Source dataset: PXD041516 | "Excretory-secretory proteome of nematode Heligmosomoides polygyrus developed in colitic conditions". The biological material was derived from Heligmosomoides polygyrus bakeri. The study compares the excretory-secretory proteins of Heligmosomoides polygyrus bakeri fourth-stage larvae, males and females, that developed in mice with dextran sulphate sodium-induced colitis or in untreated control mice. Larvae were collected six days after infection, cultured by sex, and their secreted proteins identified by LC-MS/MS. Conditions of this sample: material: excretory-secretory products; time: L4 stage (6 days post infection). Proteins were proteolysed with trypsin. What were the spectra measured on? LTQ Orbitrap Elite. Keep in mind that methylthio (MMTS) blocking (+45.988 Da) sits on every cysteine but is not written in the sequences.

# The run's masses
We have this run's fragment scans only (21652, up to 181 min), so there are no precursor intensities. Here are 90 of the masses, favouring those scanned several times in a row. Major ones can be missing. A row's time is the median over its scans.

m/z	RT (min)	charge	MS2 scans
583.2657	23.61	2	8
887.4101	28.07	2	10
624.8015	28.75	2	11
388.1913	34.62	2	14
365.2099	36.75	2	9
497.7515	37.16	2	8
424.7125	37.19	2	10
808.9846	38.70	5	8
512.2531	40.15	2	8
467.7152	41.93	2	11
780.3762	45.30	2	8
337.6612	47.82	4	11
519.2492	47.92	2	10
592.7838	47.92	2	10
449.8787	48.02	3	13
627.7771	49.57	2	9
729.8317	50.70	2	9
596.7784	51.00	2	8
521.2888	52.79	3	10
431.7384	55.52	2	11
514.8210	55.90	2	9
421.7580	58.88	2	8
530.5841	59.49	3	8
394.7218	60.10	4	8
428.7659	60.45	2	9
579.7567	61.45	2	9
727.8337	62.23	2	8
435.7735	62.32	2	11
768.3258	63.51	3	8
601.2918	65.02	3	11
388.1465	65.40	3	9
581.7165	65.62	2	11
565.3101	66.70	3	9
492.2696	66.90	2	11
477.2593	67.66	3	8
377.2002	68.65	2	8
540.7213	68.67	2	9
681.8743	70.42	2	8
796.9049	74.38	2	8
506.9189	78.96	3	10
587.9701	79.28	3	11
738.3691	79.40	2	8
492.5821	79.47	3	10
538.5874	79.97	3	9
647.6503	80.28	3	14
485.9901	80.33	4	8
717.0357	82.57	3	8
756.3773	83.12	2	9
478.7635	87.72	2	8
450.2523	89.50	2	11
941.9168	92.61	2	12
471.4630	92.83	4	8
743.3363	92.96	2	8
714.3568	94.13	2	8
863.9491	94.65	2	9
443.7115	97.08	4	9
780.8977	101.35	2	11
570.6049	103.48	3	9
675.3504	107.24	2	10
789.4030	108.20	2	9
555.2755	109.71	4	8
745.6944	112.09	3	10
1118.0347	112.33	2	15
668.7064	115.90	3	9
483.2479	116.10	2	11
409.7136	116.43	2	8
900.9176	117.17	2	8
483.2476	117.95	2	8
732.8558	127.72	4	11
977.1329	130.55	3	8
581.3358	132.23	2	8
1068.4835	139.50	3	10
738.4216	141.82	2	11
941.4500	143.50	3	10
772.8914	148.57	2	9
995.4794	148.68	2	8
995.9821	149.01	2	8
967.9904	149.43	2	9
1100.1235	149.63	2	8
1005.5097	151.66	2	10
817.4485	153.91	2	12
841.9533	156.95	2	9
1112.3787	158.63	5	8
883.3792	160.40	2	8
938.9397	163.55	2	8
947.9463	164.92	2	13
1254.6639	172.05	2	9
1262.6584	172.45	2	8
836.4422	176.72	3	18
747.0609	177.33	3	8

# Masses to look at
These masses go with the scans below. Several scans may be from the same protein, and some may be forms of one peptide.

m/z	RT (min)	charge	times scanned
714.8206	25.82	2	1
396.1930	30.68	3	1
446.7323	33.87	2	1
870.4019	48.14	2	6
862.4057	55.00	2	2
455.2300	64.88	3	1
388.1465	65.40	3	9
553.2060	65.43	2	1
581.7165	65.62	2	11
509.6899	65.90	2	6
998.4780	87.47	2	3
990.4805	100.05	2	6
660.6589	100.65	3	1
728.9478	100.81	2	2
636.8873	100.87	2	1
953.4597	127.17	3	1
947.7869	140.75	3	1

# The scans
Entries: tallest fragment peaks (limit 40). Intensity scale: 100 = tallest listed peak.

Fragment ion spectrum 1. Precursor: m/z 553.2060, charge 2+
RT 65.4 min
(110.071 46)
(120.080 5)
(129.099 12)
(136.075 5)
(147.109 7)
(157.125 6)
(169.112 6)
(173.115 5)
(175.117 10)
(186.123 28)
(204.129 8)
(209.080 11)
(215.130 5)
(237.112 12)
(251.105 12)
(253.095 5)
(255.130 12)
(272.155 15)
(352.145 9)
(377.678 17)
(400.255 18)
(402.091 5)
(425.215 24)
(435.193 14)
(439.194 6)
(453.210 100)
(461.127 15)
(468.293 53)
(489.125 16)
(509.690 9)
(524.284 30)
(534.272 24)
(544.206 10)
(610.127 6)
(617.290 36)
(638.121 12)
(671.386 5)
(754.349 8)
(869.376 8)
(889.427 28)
Explained peaks: y(1) (175.117), y(4) (468.293), y(5) (617.290), y(6) (754.349), y(6)++ (377.678), y(7) (869.376), y(7)++ (435.193), y(8)++ (509.690), b(4) (489.125), b(5) (638.121), a(4) (461.127), a(5) (610.127), precursor-H2O++ (544.206), int CDH (402.091), immonium H (110.071)
Putative peptide: SCDHCPVPR (confidence 0.99)
Protein: Col_cuticle_N domain-containing protein (HPBE_LOCUS23064, A0A183GK47)

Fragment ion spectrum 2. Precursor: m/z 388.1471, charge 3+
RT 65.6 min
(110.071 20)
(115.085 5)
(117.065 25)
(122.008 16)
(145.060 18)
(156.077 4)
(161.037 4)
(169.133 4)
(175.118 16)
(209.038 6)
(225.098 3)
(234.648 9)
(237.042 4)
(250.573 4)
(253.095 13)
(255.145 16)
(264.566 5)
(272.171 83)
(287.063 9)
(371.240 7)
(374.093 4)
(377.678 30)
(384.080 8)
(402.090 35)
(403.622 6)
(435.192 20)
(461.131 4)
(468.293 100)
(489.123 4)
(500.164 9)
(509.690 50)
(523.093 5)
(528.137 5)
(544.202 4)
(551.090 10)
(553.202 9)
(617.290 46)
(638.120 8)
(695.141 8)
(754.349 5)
Relative to scan 1, this peptide measures about 57.02 Da heavier. Recurring here: scan 1's y(1), y(4), y(5), y(6), y(6)++, y(7)++ and y(8)++. Shifted by that mass: that scan's b(5) to 695.141 (b(6) here).
Explained peaks: y(1) (175.118), y(2) (272.171), y(3) (371.240), y(4) (468.293), y(4)++ (234.648), y(5) (617.290), y(6) (754.349), y(6)++ (377.678), y(7)++ (435.192), y(8)++ (509.690), y(9)++ (553.202), b(2) (145.060), b(6) (695.141), y(2)-NH3 (255.145), y(9)-H2O++ (544.202), b(5)-H2O (528.137), a(2) (117.065), int DH-CO (225.098), int DH (253.095), int HC (287.063), int CDH (402.090), int SCDH (489.123), int CDHC (551.090), immonium H (110.071)
Putative peptide: GSCDHCPVPR (confidence 0.99)
Protein: Col_cuticle_N domain-containing protein (HPBE_LOCUS23064, A0A183GK47)

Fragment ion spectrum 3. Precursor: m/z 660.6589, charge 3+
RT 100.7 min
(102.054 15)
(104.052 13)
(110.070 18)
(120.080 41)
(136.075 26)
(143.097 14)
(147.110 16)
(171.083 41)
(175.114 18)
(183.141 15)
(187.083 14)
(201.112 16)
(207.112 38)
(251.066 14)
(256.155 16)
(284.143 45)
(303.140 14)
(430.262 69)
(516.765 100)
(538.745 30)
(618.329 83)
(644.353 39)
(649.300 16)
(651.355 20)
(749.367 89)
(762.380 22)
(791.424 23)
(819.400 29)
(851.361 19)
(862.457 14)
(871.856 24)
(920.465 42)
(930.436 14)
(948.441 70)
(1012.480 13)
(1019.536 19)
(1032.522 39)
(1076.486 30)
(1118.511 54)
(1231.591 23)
Explained peaks: y(4) (430.262), y(6) (618.329), y(7) (749.367), y(8) (862.457), y(10) (1032.522), y(10)++ (516.765), b(8) (649.300), b(9) (762.380), b(10) (819.400), b(11) (948.441), b(13) (1118.511), b(14) (1231.591), b(11)-H2O (930.436), immonium E (102.054), immonium M (104.052)
Putative peptide: GPP(ox)GPP(ox)GGLGEP(ox)GLMGMP(ox)GLK (confidence 0.30)
Protein: a variant or close relative of Col_cuticle_N domain-containing protein (HPBE_LOCUS23064, A0A183GK47), if the peptide is right

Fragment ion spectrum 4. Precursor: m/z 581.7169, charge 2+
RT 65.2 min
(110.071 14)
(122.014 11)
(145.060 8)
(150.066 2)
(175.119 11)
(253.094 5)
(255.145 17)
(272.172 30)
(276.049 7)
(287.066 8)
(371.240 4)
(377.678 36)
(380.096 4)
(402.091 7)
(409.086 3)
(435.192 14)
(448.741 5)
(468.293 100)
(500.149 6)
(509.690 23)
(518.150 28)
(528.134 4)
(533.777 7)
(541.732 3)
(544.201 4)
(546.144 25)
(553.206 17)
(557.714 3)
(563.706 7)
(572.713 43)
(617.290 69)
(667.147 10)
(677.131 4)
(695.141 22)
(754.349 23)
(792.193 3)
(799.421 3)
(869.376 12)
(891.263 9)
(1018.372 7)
Same neutral mass as scan 2, at another charge and at about the same time. Recurring here: scan 2's y(3), y(4), y(5), y(6), y(6)++, y(7)++, y(8)++ and y(9)++.
Explained peaks: y(1) (175.119), y(2) (272.172), y(3) (371.240), y(4) (468.293), y(5) (617.290), y(6) (754.349), y(6)++ (377.678), y(7) (869.376), y(7)++ (435.192), y(8) (1018.372), y(8)++ (509.690), y(9)++ (553.206), b(2) (145.060), b(4) (409.086), b(5) (546.144), b(6) (695.141), b(7) (792.193), b(8) (891.263), y(2)-NH3 (255.145), y(9)-H2O++ (544.201), b(3)-H2O (276.049), b(5)-H2O (528.134), b(6)-H2O (677.131), a(5) (518.150), a(6) (667.147), precursor-H2O++ (572.713), int DH (253.094), int CDH (402.091), immonium H (110.071)
Putative peptide: GSCDHCPVPR (confidence 0.99)
Protein: Col_cuticle_N domain-containing protein (HPBE_LOCUS23064, A0A183GK47)

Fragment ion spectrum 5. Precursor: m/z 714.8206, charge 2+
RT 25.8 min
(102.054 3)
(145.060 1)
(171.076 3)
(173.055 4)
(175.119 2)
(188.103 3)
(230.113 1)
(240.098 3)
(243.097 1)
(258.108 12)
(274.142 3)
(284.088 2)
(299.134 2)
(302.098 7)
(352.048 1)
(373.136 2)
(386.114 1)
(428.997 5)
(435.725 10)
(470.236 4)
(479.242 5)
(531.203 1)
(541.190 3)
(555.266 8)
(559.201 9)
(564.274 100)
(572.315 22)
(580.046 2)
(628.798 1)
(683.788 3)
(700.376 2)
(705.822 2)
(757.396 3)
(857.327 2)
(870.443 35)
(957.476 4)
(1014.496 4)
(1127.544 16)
Explained peaks: y(1) (175.119), y(5) (572.315), y(6) (700.376), y(7) (757.396), y(8) (870.443), y(8)++ (435.725), y(9) (957.476), y(9)++ (479.242), y(10) (1014.496), y(11) (1127.544), y(11)++ (564.274), y(12)++ (628.798), b(2) (173.055), b(3) (302.098), b(6) (559.201), b(9) (857.327), y(9)-H2O++ (470.236), y(11)-H2O++ (555.266), b(3)-H2O (284.088), b(6)-H2O (541.190), a(2) (145.060), a(6) (531.203), precursor-H2O++ (705.822), int P(ox)G (171.076), int P(ox)GS-H2O (240.098), int EP(ox) (243.097), int P(ox)GS (258.108), int P(ox)GQ (299.134), immonium E (102.054)
Putative peptide: DGEP(ox)GSP(ox)GQP(ox)GQVR (confidence 0.75)
Protein: Col_cuticle_N domain-containing protein (HPBE_LOCUS23064, A0A183GK47), if the peptide is right

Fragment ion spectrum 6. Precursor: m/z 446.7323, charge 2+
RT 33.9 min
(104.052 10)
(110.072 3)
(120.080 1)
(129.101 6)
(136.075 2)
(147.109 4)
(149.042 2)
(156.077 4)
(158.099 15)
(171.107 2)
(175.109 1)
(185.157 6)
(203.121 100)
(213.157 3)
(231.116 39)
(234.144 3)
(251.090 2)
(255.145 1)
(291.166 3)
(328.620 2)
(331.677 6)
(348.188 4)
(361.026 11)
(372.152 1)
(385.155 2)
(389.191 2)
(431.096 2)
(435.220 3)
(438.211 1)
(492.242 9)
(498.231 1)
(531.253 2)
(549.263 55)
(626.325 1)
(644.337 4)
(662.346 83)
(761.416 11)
Explained peaks: y(2) (234.144), y(3) (291.166), y(4) (348.188), y(5) (435.220), y(6) (492.242), y(7) (549.263), y(8) (662.346), y(8)++ (331.677), y(9) (761.416), b(2) (231.116), y(1)-H2O (129.101), y(7)-H2O (531.253), y(8)-H2O (644.337), a(2) (203.121), immonium M (104.052)
Putative peptide: MVIGGSGGSK (confidence 0.99)
Protein: Gamma-glutamyltranspeptidase (HPBE_LOCUS16606, A0A3P8BLR6)

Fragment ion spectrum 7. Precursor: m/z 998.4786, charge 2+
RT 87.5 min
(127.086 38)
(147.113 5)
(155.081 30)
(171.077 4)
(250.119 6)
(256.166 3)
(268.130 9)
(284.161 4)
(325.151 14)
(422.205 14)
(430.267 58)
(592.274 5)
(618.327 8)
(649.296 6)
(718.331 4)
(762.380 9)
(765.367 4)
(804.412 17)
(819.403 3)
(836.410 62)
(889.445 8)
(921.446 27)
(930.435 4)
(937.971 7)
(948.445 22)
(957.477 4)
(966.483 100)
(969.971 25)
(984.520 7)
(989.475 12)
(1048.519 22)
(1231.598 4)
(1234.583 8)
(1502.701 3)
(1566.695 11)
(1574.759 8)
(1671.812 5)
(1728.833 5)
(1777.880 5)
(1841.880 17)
Explained peaks: y(1) (147.113), y(4) (430.267), y(6) (618.327), y(7) (765.367), y(10) (1048.519), y(12) (1234.583), y(16) (1574.759), y(17) (1671.812), y(17)++ (836.410), y(18) (1728.833), y(19) (1841.880), y(19)++ (921.446), y(20)++ (969.971), b(2) (155.081), b(3) (268.130), b(4) (325.151), b(5) (422.205), b(7) (592.274), b(8) (649.296), b(9) (762.380), b(10) (819.403), b(11) (948.445), b(14) (1231.598), b(17) (1566.695), y(10)-CH4SO (984.520), y(17)-CH4SO++ (804.412), y(19)-CH4SO (1777.880), y(19)-CH4SO++ (889.445), y(20)-CH4SO++ (937.971), b(3)-H2O (250.119), b(11)-H2O (930.435), b(17)-CH4SO (1502.701), a(2) (127.086), precursor-CH4SO++ (966.483), precursor-H2O++ (989.475), int P(ox)G (171.077), int P(ox)GL (284.161)
Putative peptide: GPP(ox)GPP(ox)GGLGEP(ox)GLM(ox)GMP(ox)GLK (confidence 0.75)
Protein: a variant or close relative of Col_cuticle_N domain-containing protein (HPBE_LOCUS23064, A0A183GK47), if the peptide is right

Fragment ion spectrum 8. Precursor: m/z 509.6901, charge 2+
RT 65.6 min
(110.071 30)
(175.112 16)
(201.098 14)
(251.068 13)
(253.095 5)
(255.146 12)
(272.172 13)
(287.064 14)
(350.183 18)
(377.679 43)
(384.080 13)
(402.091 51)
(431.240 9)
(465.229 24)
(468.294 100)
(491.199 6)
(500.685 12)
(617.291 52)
Relative to scan 1, this peptide measures about 87.03 Da lighter. Recurring here: that scan's y(4), y(5) and y(6)++. Moved by the same mass: that scan's b(4) to 402.091 (b(3) here).
Explained peaks: y(2) (272.172), y(4) (468.294), y(5) (617.291), y(6)++ (377.679), b(3) (402.091), y(2)-NH3 (255.146), b(3)-H2O (384.080), precursor-H2O++ (500.685), int DH (253.095), int HC (287.064), immonium H (110.071)
Putative peptide: CDHCPVPR (confidence 0.99)
Protein: Col_cuticle_N domain-containing protein (HPBE_LOCUS23064, A0A183GK47)

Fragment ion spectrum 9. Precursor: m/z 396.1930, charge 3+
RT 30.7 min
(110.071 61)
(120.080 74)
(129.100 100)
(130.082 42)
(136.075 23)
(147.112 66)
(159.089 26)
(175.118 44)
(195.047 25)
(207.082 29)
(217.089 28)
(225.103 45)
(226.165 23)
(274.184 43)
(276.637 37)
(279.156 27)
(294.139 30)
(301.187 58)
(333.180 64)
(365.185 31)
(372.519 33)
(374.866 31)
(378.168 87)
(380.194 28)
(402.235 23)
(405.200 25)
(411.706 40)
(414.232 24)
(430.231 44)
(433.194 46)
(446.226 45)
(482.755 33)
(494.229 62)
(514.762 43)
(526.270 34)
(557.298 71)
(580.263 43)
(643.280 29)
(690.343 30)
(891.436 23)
Explained peaks: y(1) (147.112), y(3) (365.185), y(4) (494.229), y(7) (891.436), y(7)++ (446.226), y(8)++ (514.762), b(4) (433.194), b(5) (580.263), b(7)++ (411.706), y(3)-CH4SO (301.187), y(4)-CH4SO (430.231), y(8)-CH4SO++ (482.755), a(4) (405.200), immonium H (110.071), immonium F (120.080)
Putative peptide: ASHHFIEAM(ox)K (confidence 0.99)
Protein: Gamma-glutamyltranspeptidase (HPBE_LOCUS16606, A0A3P8BLR6)

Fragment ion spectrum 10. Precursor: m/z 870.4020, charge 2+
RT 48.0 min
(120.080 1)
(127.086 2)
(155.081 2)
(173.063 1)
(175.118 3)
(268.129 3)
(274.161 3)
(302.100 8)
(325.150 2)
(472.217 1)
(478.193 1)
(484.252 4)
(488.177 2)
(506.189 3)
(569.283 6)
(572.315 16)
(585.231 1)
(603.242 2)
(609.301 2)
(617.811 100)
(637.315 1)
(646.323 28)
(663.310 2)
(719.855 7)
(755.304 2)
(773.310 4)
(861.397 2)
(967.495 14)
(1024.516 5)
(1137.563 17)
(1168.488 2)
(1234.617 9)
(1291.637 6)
Explained peaks: y(1) (175.118), y(5) (572.315), y(9) (967.495), y(9)++ (484.252), y(10) (1024.516), y(11) (1137.563), y(11)++ (569.283), y(12) (1234.617), y(12)++ (617.811), y(13) (1291.637), y(13)++ (646.323), y(14)++ (719.855), b(3) (302.100), b(5) (506.189), b(6) (603.242), b(8) (773.310), b(12) (1168.488), y(12)-NH3++ (609.301), b(5)-H2O (488.177), b(6)-H2O (585.231), b(8)-H2O (755.304), a(5) (478.193), precursor-H2O++ (861.397), int GP-CO (127.086), int GP (155.081), int GPP(ox) (268.129), int GPP(ox)G (325.150), immonium F (120.080)
Putative peptide: DGEFGPP(ox)GPP(ox)GQP(ox)GQVR (confidence 0.70)
Protein: a variant or close relative of Col_cuticle_N domain-containing protein (HPBE_LOCUS23064, A0A183GK47), if the peptide is right

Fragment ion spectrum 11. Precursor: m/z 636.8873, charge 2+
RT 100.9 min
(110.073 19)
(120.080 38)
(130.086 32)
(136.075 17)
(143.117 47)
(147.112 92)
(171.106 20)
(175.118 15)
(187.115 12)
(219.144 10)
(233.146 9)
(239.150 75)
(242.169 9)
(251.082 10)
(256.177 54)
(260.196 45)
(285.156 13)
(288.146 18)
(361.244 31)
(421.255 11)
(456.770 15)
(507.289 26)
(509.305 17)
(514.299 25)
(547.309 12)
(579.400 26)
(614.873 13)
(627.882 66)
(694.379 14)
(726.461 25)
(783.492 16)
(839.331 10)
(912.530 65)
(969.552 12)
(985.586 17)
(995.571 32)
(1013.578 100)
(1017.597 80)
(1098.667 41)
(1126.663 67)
Explained peaks: y(1) (147.112), y(2) (260.196), y(3) (361.244), y(5) (547.309), y(6) (694.379), y(9) (1017.597), y(9)++ (509.305), b(2) (256.177), b(5) (579.400), b(6) (726.461), b(7) (783.492), b(8) (912.530), b(8)++ (456.770), b(9) (1013.578), b(9)++ (507.289), b(10) (1126.663), y(1)-NH3 (130.086), b(2)-NH3 (239.150), b(9)-H2O (995.571), a(9) (985.586), a(10) (1098.667), precursor-H2O++ (627.882), immonium F (120.080)
Putative peptide: VRPIIFGETIK (confidence 0.99)
Protein: Gamma-glutamyltranspeptidase (HPBE_LOCUS16606, A0A3P8BLR6)

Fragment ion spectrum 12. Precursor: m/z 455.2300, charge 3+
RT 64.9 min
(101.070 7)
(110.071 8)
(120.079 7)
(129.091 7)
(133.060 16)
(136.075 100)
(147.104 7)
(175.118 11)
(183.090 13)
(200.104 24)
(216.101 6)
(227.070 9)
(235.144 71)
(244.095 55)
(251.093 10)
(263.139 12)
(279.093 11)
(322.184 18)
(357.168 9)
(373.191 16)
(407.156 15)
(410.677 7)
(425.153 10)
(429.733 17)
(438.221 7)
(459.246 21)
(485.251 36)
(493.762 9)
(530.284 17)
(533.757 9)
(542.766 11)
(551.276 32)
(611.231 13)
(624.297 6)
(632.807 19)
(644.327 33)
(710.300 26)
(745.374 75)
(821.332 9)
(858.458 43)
Explained peaks: y(1) (175.118), y(2) (322.184), y(3) (459.246), y(4) (530.284), y(5) (644.327), y(6) (745.374), y(6)++ (373.191), y(7) (858.458), y(7)++ (429.733), y(8)++ (493.762), y(9)++ (551.276), y(10)++ (632.807), b(2) (263.139), y(8)-NH3++ (485.251), y(9)-NH3++ (542.766), y(10)-NH3++ (624.297), a(2) (235.144), int DQ (244.095), int YDQ (407.156), immonium Q (101.070), immonium H (110.071), immonium F (120.079), immonium Y (136.075)
Putative peptide: VYDQLTNAHFR (confidence 0.99)
Protein: Gamma-glutamyltranspeptidase (HPBE_LOCUS16606, A0A3P8BLR6)

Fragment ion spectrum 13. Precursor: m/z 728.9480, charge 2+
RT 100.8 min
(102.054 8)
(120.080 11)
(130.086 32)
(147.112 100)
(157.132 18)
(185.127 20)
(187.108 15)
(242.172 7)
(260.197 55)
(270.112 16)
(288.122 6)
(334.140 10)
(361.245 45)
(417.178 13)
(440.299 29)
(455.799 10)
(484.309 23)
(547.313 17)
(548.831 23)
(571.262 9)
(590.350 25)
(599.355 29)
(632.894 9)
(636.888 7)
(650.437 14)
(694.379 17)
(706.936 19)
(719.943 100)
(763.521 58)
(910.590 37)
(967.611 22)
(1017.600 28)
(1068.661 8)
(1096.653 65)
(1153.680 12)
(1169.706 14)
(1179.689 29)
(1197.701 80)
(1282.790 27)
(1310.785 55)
Against scan 11, this peptide measures about 184.12 Da heavier. The peaks in common include that scan's y(1), y(2), y(3), y(5), y(6) and y(9). Shifted by that mass: that scan's b(2) to 440.299 (b(4) here), b(5) to 763.521 (b(7) here), b(6) to 910.590 (b(8) here), b(7) to 967.611 (b(9) here), b(8) to 1096.653 (b(10) here).
Explained peaks: y(1) (147.112), y(2) (260.197), y(3) (361.245), y(5) (547.313), y(6) (694.379), y(9) (1017.600), y(11)++ (636.888), b(2) (185.127), b(4) (440.299), b(6) (650.437), b(7) (763.521), b(8) (910.590), b(8)++ (455.799), b(9) (967.611), b(9)++ (484.309), b(10) (1096.653), b(10)++ (548.831), b(11) (1197.701), b(11)++ (599.355), b(12) (1310.785), y(1)-NH3 (130.086), b(11)-H2O (1179.689), b(11)-H2O++ (590.350), a(2) (157.132), a(10) (1068.661), a(11) (1169.706), a(12) (1282.790), precursor-H2O++ (719.943), int GET (288.122), int FGE (334.140), immonium E (102.054), immonium F (120.080)
Putative peptide: AIVRPIIFGETIK (confidence 0.99)
Protein: Gamma-glutamyltranspeptidase (HPBE_LOCUS16606, A0A3P8BLR6)

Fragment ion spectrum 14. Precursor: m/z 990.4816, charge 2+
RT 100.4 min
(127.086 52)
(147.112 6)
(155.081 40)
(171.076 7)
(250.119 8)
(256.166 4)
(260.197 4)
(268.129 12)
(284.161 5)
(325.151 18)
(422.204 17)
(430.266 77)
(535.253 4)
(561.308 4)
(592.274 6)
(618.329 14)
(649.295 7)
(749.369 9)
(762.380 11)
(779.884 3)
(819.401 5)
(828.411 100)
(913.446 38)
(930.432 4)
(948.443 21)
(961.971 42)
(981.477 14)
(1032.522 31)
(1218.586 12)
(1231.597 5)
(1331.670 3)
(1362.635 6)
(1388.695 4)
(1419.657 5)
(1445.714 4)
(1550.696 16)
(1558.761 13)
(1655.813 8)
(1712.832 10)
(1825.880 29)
Explained peaks: y(1) (147.112), y(2) (260.197), y(4) (430.266), y(5) (561.308), y(6) (618.329), y(7) (749.369), y(10) (1032.522), y(12) (1218.586), y(13) (1331.670), y(14) (1388.695), y(15) (1445.714), y(16) (1558.761), y(16)++ (779.884), y(17) (1655.813), y(17)++ (828.411), y(18) (1712.832), y(19) (1825.880), y(19)++ (913.446), y(20)++ (961.971), b(2) (155.081), b(3) (268.129), b(4) (325.151), b(5) (422.204), b(6) (535.253), b(7) (592.274), b(8) (649.295), b(9) (762.380), b(10) (819.401), b(11) (948.443), b(14) (1231.597), b(15) (1362.635), b(16) (1419.657), b(17) (1550.696), b(3)-H2O (250.119), b(11)-H2O (930.432), a(2) (127.086), precursor-H2O++ (981.477), int P(ox)G (171.076), int P(ox)GL (284.161)
Putative peptide: GPP(ox)GPP(ox)GGLGEP(ox)GLMGMP(ox)GLK (confidence 0.75)
Protein: a variant or close relative of Col_cuticle_N domain-containing protein (HPBE_LOCUS23064, A0A183GK47), if the peptide is right

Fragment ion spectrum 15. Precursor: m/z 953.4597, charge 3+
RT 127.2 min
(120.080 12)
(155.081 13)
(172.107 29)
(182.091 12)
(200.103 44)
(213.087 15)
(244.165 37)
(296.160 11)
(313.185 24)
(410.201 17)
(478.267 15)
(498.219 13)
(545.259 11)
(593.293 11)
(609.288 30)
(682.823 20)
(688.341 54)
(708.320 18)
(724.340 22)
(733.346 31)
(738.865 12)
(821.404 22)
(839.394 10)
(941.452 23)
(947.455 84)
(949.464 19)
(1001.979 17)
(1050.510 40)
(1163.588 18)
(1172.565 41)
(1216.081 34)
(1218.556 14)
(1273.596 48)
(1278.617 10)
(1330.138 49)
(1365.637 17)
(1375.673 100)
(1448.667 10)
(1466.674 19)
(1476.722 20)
Explained peaks: y(2) (244.165), y(4) (478.267), y(5) (593.293), y(6) (708.320), y(7) (821.404), y(8) (949.464), y(9) (1050.510), y(10) (1163.588), y(11) (1278.617), y(12) (1375.673), y(12)++ (688.341), y(13) (1476.722), y(13)++ (738.865), y(17)++ (1001.979), y(20)++ (1172.565), y(21)++ (1216.081), y(22)++ (1273.596), y(23)++ (1330.138), b(2) (200.103), b(3) (313.185), b(2)-H2O (182.091), b(3)-NH3 (296.160), b(4)-H2O (410.201), b(5)-NH3 (498.219), b(8)-NH3 (839.394), b(10)-H2O++ (545.259), b(11)-NH3 (1218.556), b(11)-H2O++ (609.288), b(12)-H2O++ (682.823), b(13)-NH3 (1466.674), b(13)-H2O++ (733.346), a(2) (172.107), precursor-H2O+++ (947.455), int PD (213.087), immonium F (120.080)
Putative peptide: QAIDSPMLHNQFTPDITQIDDSFPK (confidence 0.99)
Protein: Gamma-glutamyltranspeptidase (HPBE_LOCUS16606, A0A3P8BLR6)

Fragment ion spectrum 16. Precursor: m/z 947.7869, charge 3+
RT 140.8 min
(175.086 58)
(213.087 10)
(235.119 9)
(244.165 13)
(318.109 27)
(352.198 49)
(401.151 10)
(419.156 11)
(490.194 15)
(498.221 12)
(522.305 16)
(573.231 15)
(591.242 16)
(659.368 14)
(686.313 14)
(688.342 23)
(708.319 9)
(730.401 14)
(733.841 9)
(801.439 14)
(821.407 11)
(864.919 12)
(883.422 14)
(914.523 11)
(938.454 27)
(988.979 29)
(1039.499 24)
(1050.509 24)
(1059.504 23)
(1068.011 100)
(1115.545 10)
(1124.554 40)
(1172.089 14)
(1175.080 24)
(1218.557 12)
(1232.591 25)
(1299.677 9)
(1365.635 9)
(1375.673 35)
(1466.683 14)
Compared with scan 15, the neutral mass is about 17.02 Da lighter. Recurring here: scan 15's y(2), y(6), y(7), y(9), y(12) and y(12)++.
Explained peaks: y(2) (244.165), y(6) (708.319), y(7) (821.407), y(9) (1050.509), y(12) (1375.673), y(12)++ (688.342), b(5) (498.221), b(11) (1218.557), b(12) (1365.635), b(13) (1466.683), b(13)++ (733.841)
Putative peptide: (pyro)-QAIDSPMLHNQFTPDITQIDDSFPK (confidence 0.90)
Protein: Gamma-glutamyltranspeptidase (HPBE_LOCUS16606, A0A3P8BLR6)

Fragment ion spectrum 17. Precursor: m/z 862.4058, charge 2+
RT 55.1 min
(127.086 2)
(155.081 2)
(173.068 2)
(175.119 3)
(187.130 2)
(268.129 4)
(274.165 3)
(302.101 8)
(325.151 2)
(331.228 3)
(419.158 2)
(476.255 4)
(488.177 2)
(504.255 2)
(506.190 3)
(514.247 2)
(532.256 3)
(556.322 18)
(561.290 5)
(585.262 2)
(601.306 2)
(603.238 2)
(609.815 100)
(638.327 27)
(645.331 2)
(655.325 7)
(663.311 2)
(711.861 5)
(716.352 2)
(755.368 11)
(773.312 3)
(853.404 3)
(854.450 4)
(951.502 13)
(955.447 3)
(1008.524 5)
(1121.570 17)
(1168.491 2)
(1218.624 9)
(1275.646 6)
Explained peaks: y(1) (175.119), y(5) (556.322), y(8) (854.450), y(9) (951.502), y(9)++ (476.255), y(10) (1008.524), y(11) (1121.570), y(11)++ (561.290), y(12) (1218.624), y(12)++ (609.815), y(13) (1275.646), y(13)++ (638.327), y(14)++ (711.861), b(3) (302.101), b(5) (506.190), b(6) (603.238), b(8) (773.312), b(12) (1168.491), y(12)-NH3++ (601.306), b(5)-H2O (488.177), precursor-H2O++ (853.404), int GP-CO (127.086), int GP (155.081), int GPP(ox) (268.129), int GPP(ox)G (325.151)
Putative peptide: DGEFGPP(ox)GPP(ox)GQPGQVR (confidence 0.75)
Protein: a variant or close relative of Col_cuticle_N domain-containing protein (HPBE_LOCUS23064, A0A183GK47), if the peptide is right

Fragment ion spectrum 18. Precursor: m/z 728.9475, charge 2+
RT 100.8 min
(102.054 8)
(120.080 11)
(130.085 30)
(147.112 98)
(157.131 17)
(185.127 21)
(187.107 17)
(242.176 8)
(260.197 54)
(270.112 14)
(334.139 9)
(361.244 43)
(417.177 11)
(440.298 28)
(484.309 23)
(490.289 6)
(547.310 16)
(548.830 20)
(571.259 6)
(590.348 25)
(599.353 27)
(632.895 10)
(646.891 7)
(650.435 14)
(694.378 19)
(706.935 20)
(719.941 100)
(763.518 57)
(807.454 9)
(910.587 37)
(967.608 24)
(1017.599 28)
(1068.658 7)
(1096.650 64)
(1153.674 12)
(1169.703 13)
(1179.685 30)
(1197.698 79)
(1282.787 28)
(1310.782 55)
Same precursor as scan 13 and at about the same time. Shared peaks include scan 13's b(11)++, b(12), y(1), y(2), y(3), y(5), y(6) and y(9).
Explained peaks: y(1) (147.112), y(2) (260.197), y(3) (361.244), y(4) (490.289), y(5) (547.310), y(6) (694.378), y(7) (807.454), y(9) (1017.599), b(2) (185.127), b(4) (440.298), b(6) (650.435), b(7) (763.518), b(8) (910.587), b(9) (967.608), b(9)++ (484.309), b(10) (1096.650), b(10)++ (548.830), b(11) (1197.698), b(11)++ (599.353), b(12) (1310.782), y(1)-NH3 (130.085), b(11)-H2O (1179.685), b(11)-H2O++ (590.348), b(12)-H2O++ (646.891), a(2) (157.131), a(10) (1068.658), a(11) (1169.703), a(12) (1282.787), precursor-H2O++ (719.941), int FGE (334.139), immonium E (102.054), immonium F (120.080)
Putative peptide: AIVRPIIFGETIK (confidence 0.99)
Protein: Gamma-glutamyltranspeptidase (HPBE_LOCUS16606, A0A3P8BLR6)

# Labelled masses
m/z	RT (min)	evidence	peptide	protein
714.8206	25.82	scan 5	DGEP(ox)GSP(ox)GQP(ox)GQVR (uncertain)	Col_cuticle_N domain-containing protein (A0A183GK47), if the peptide is right
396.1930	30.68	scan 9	ASHHFIEAM(ox)K	Gamma-glutamyltranspeptidase (A0A3P8BLR6)
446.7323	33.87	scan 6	MVIGGSGGSK	Gamma-glutamyltranspeptidase (A0A3P8BLR6)
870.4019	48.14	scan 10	DGEFGPP(ox)GPP(ox)GQP(ox)GQVR (uncertain)	a variant or close relative of Col_cuticle_N domain-containing protein (A0A183GK47), if the peptide is right
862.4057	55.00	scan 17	DGEFGPP(ox)GPP(ox)GQPGQVR (uncertain)	a variant or close relative of Col_cuticle_N domain-containing protein (A0A183GK47), if the peptide is right
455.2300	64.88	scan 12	VYDQLTNAHFR	Gamma-glutamyltranspeptidase (A0A3P8BLR6)
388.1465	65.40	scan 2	GSCDHCPVPR	Col_cuticle_N domain-containing protein (A0A183GK47)
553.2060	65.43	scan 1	SCDHCPVPR	Col_cuticle_N domain-containing protein (A0A183GK47)
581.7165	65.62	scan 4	GSCDHCPVPR	Col_cuticle_N domain-containing protein (A0A183GK47)
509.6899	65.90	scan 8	CDHCPVPR	Col_cuticle_N domain-containing protein (A0A183GK47)
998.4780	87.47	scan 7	GPP(ox)GPP(ox)GGLGEP(ox)GLM(ox)GMP(ox)GLK (uncertain)	a variant or close relative of Col_cuticle_N domain-containing protein (A0A183GK47), if the peptide is right
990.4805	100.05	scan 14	GPP(ox)GPP(ox)GGLGEP(ox)GLMGMP(ox)GLK (uncertain)	a variant or close relative of Col_cuticle_N domain-containing protein (A0A183GK47), if the peptide is right
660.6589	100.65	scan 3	GPP(ox)GPP(ox)GGLGEP(ox)GLMGMP(ox)GLK (only a guess)	a variant or close relative of Col_cuticle_N domain-containing protein (A0A183GK47), if the peptide is right
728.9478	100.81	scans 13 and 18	AIVRPIIFGETIK	Gamma-glutamyltranspeptidase (A0A3P8BLR6)
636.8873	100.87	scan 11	VRPIIFGETIK	Gamma-glutamyltranspeptidase (A0A3P8BLR6)
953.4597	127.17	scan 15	QAIDSPMLHNQFTPDITQIDDSFPK	Gamma-glutamyltranspeptidase (A0A3P8BLR6)
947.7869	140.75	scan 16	(pyro)-QAIDSPMLHNQFTPDITQIDDSFPK	Gamma-glutamyltranspeptidase (A0A3P8BLR6)

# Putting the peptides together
- Scans 1, 2, 4 and 8: 3 peptides of Col_cuticle_N domain-containing protein (HPBE_LOCUS23064, A0A183GK47). These scans cover residues 264-273 of its 278 residues. Scans 3, 5, 7, 10, 14 and 17 may belong here too.
- Scans 6, 9, 11, 12, 13, 15, 16 and 18: 6 peptides of Gamma-glutamyltranspeptidase (HPBE_LOCUS16606, A0A3P8BLR6). These scans cover residues 13-23, 65-74, 190-199 and 207-244 of its 295 residues.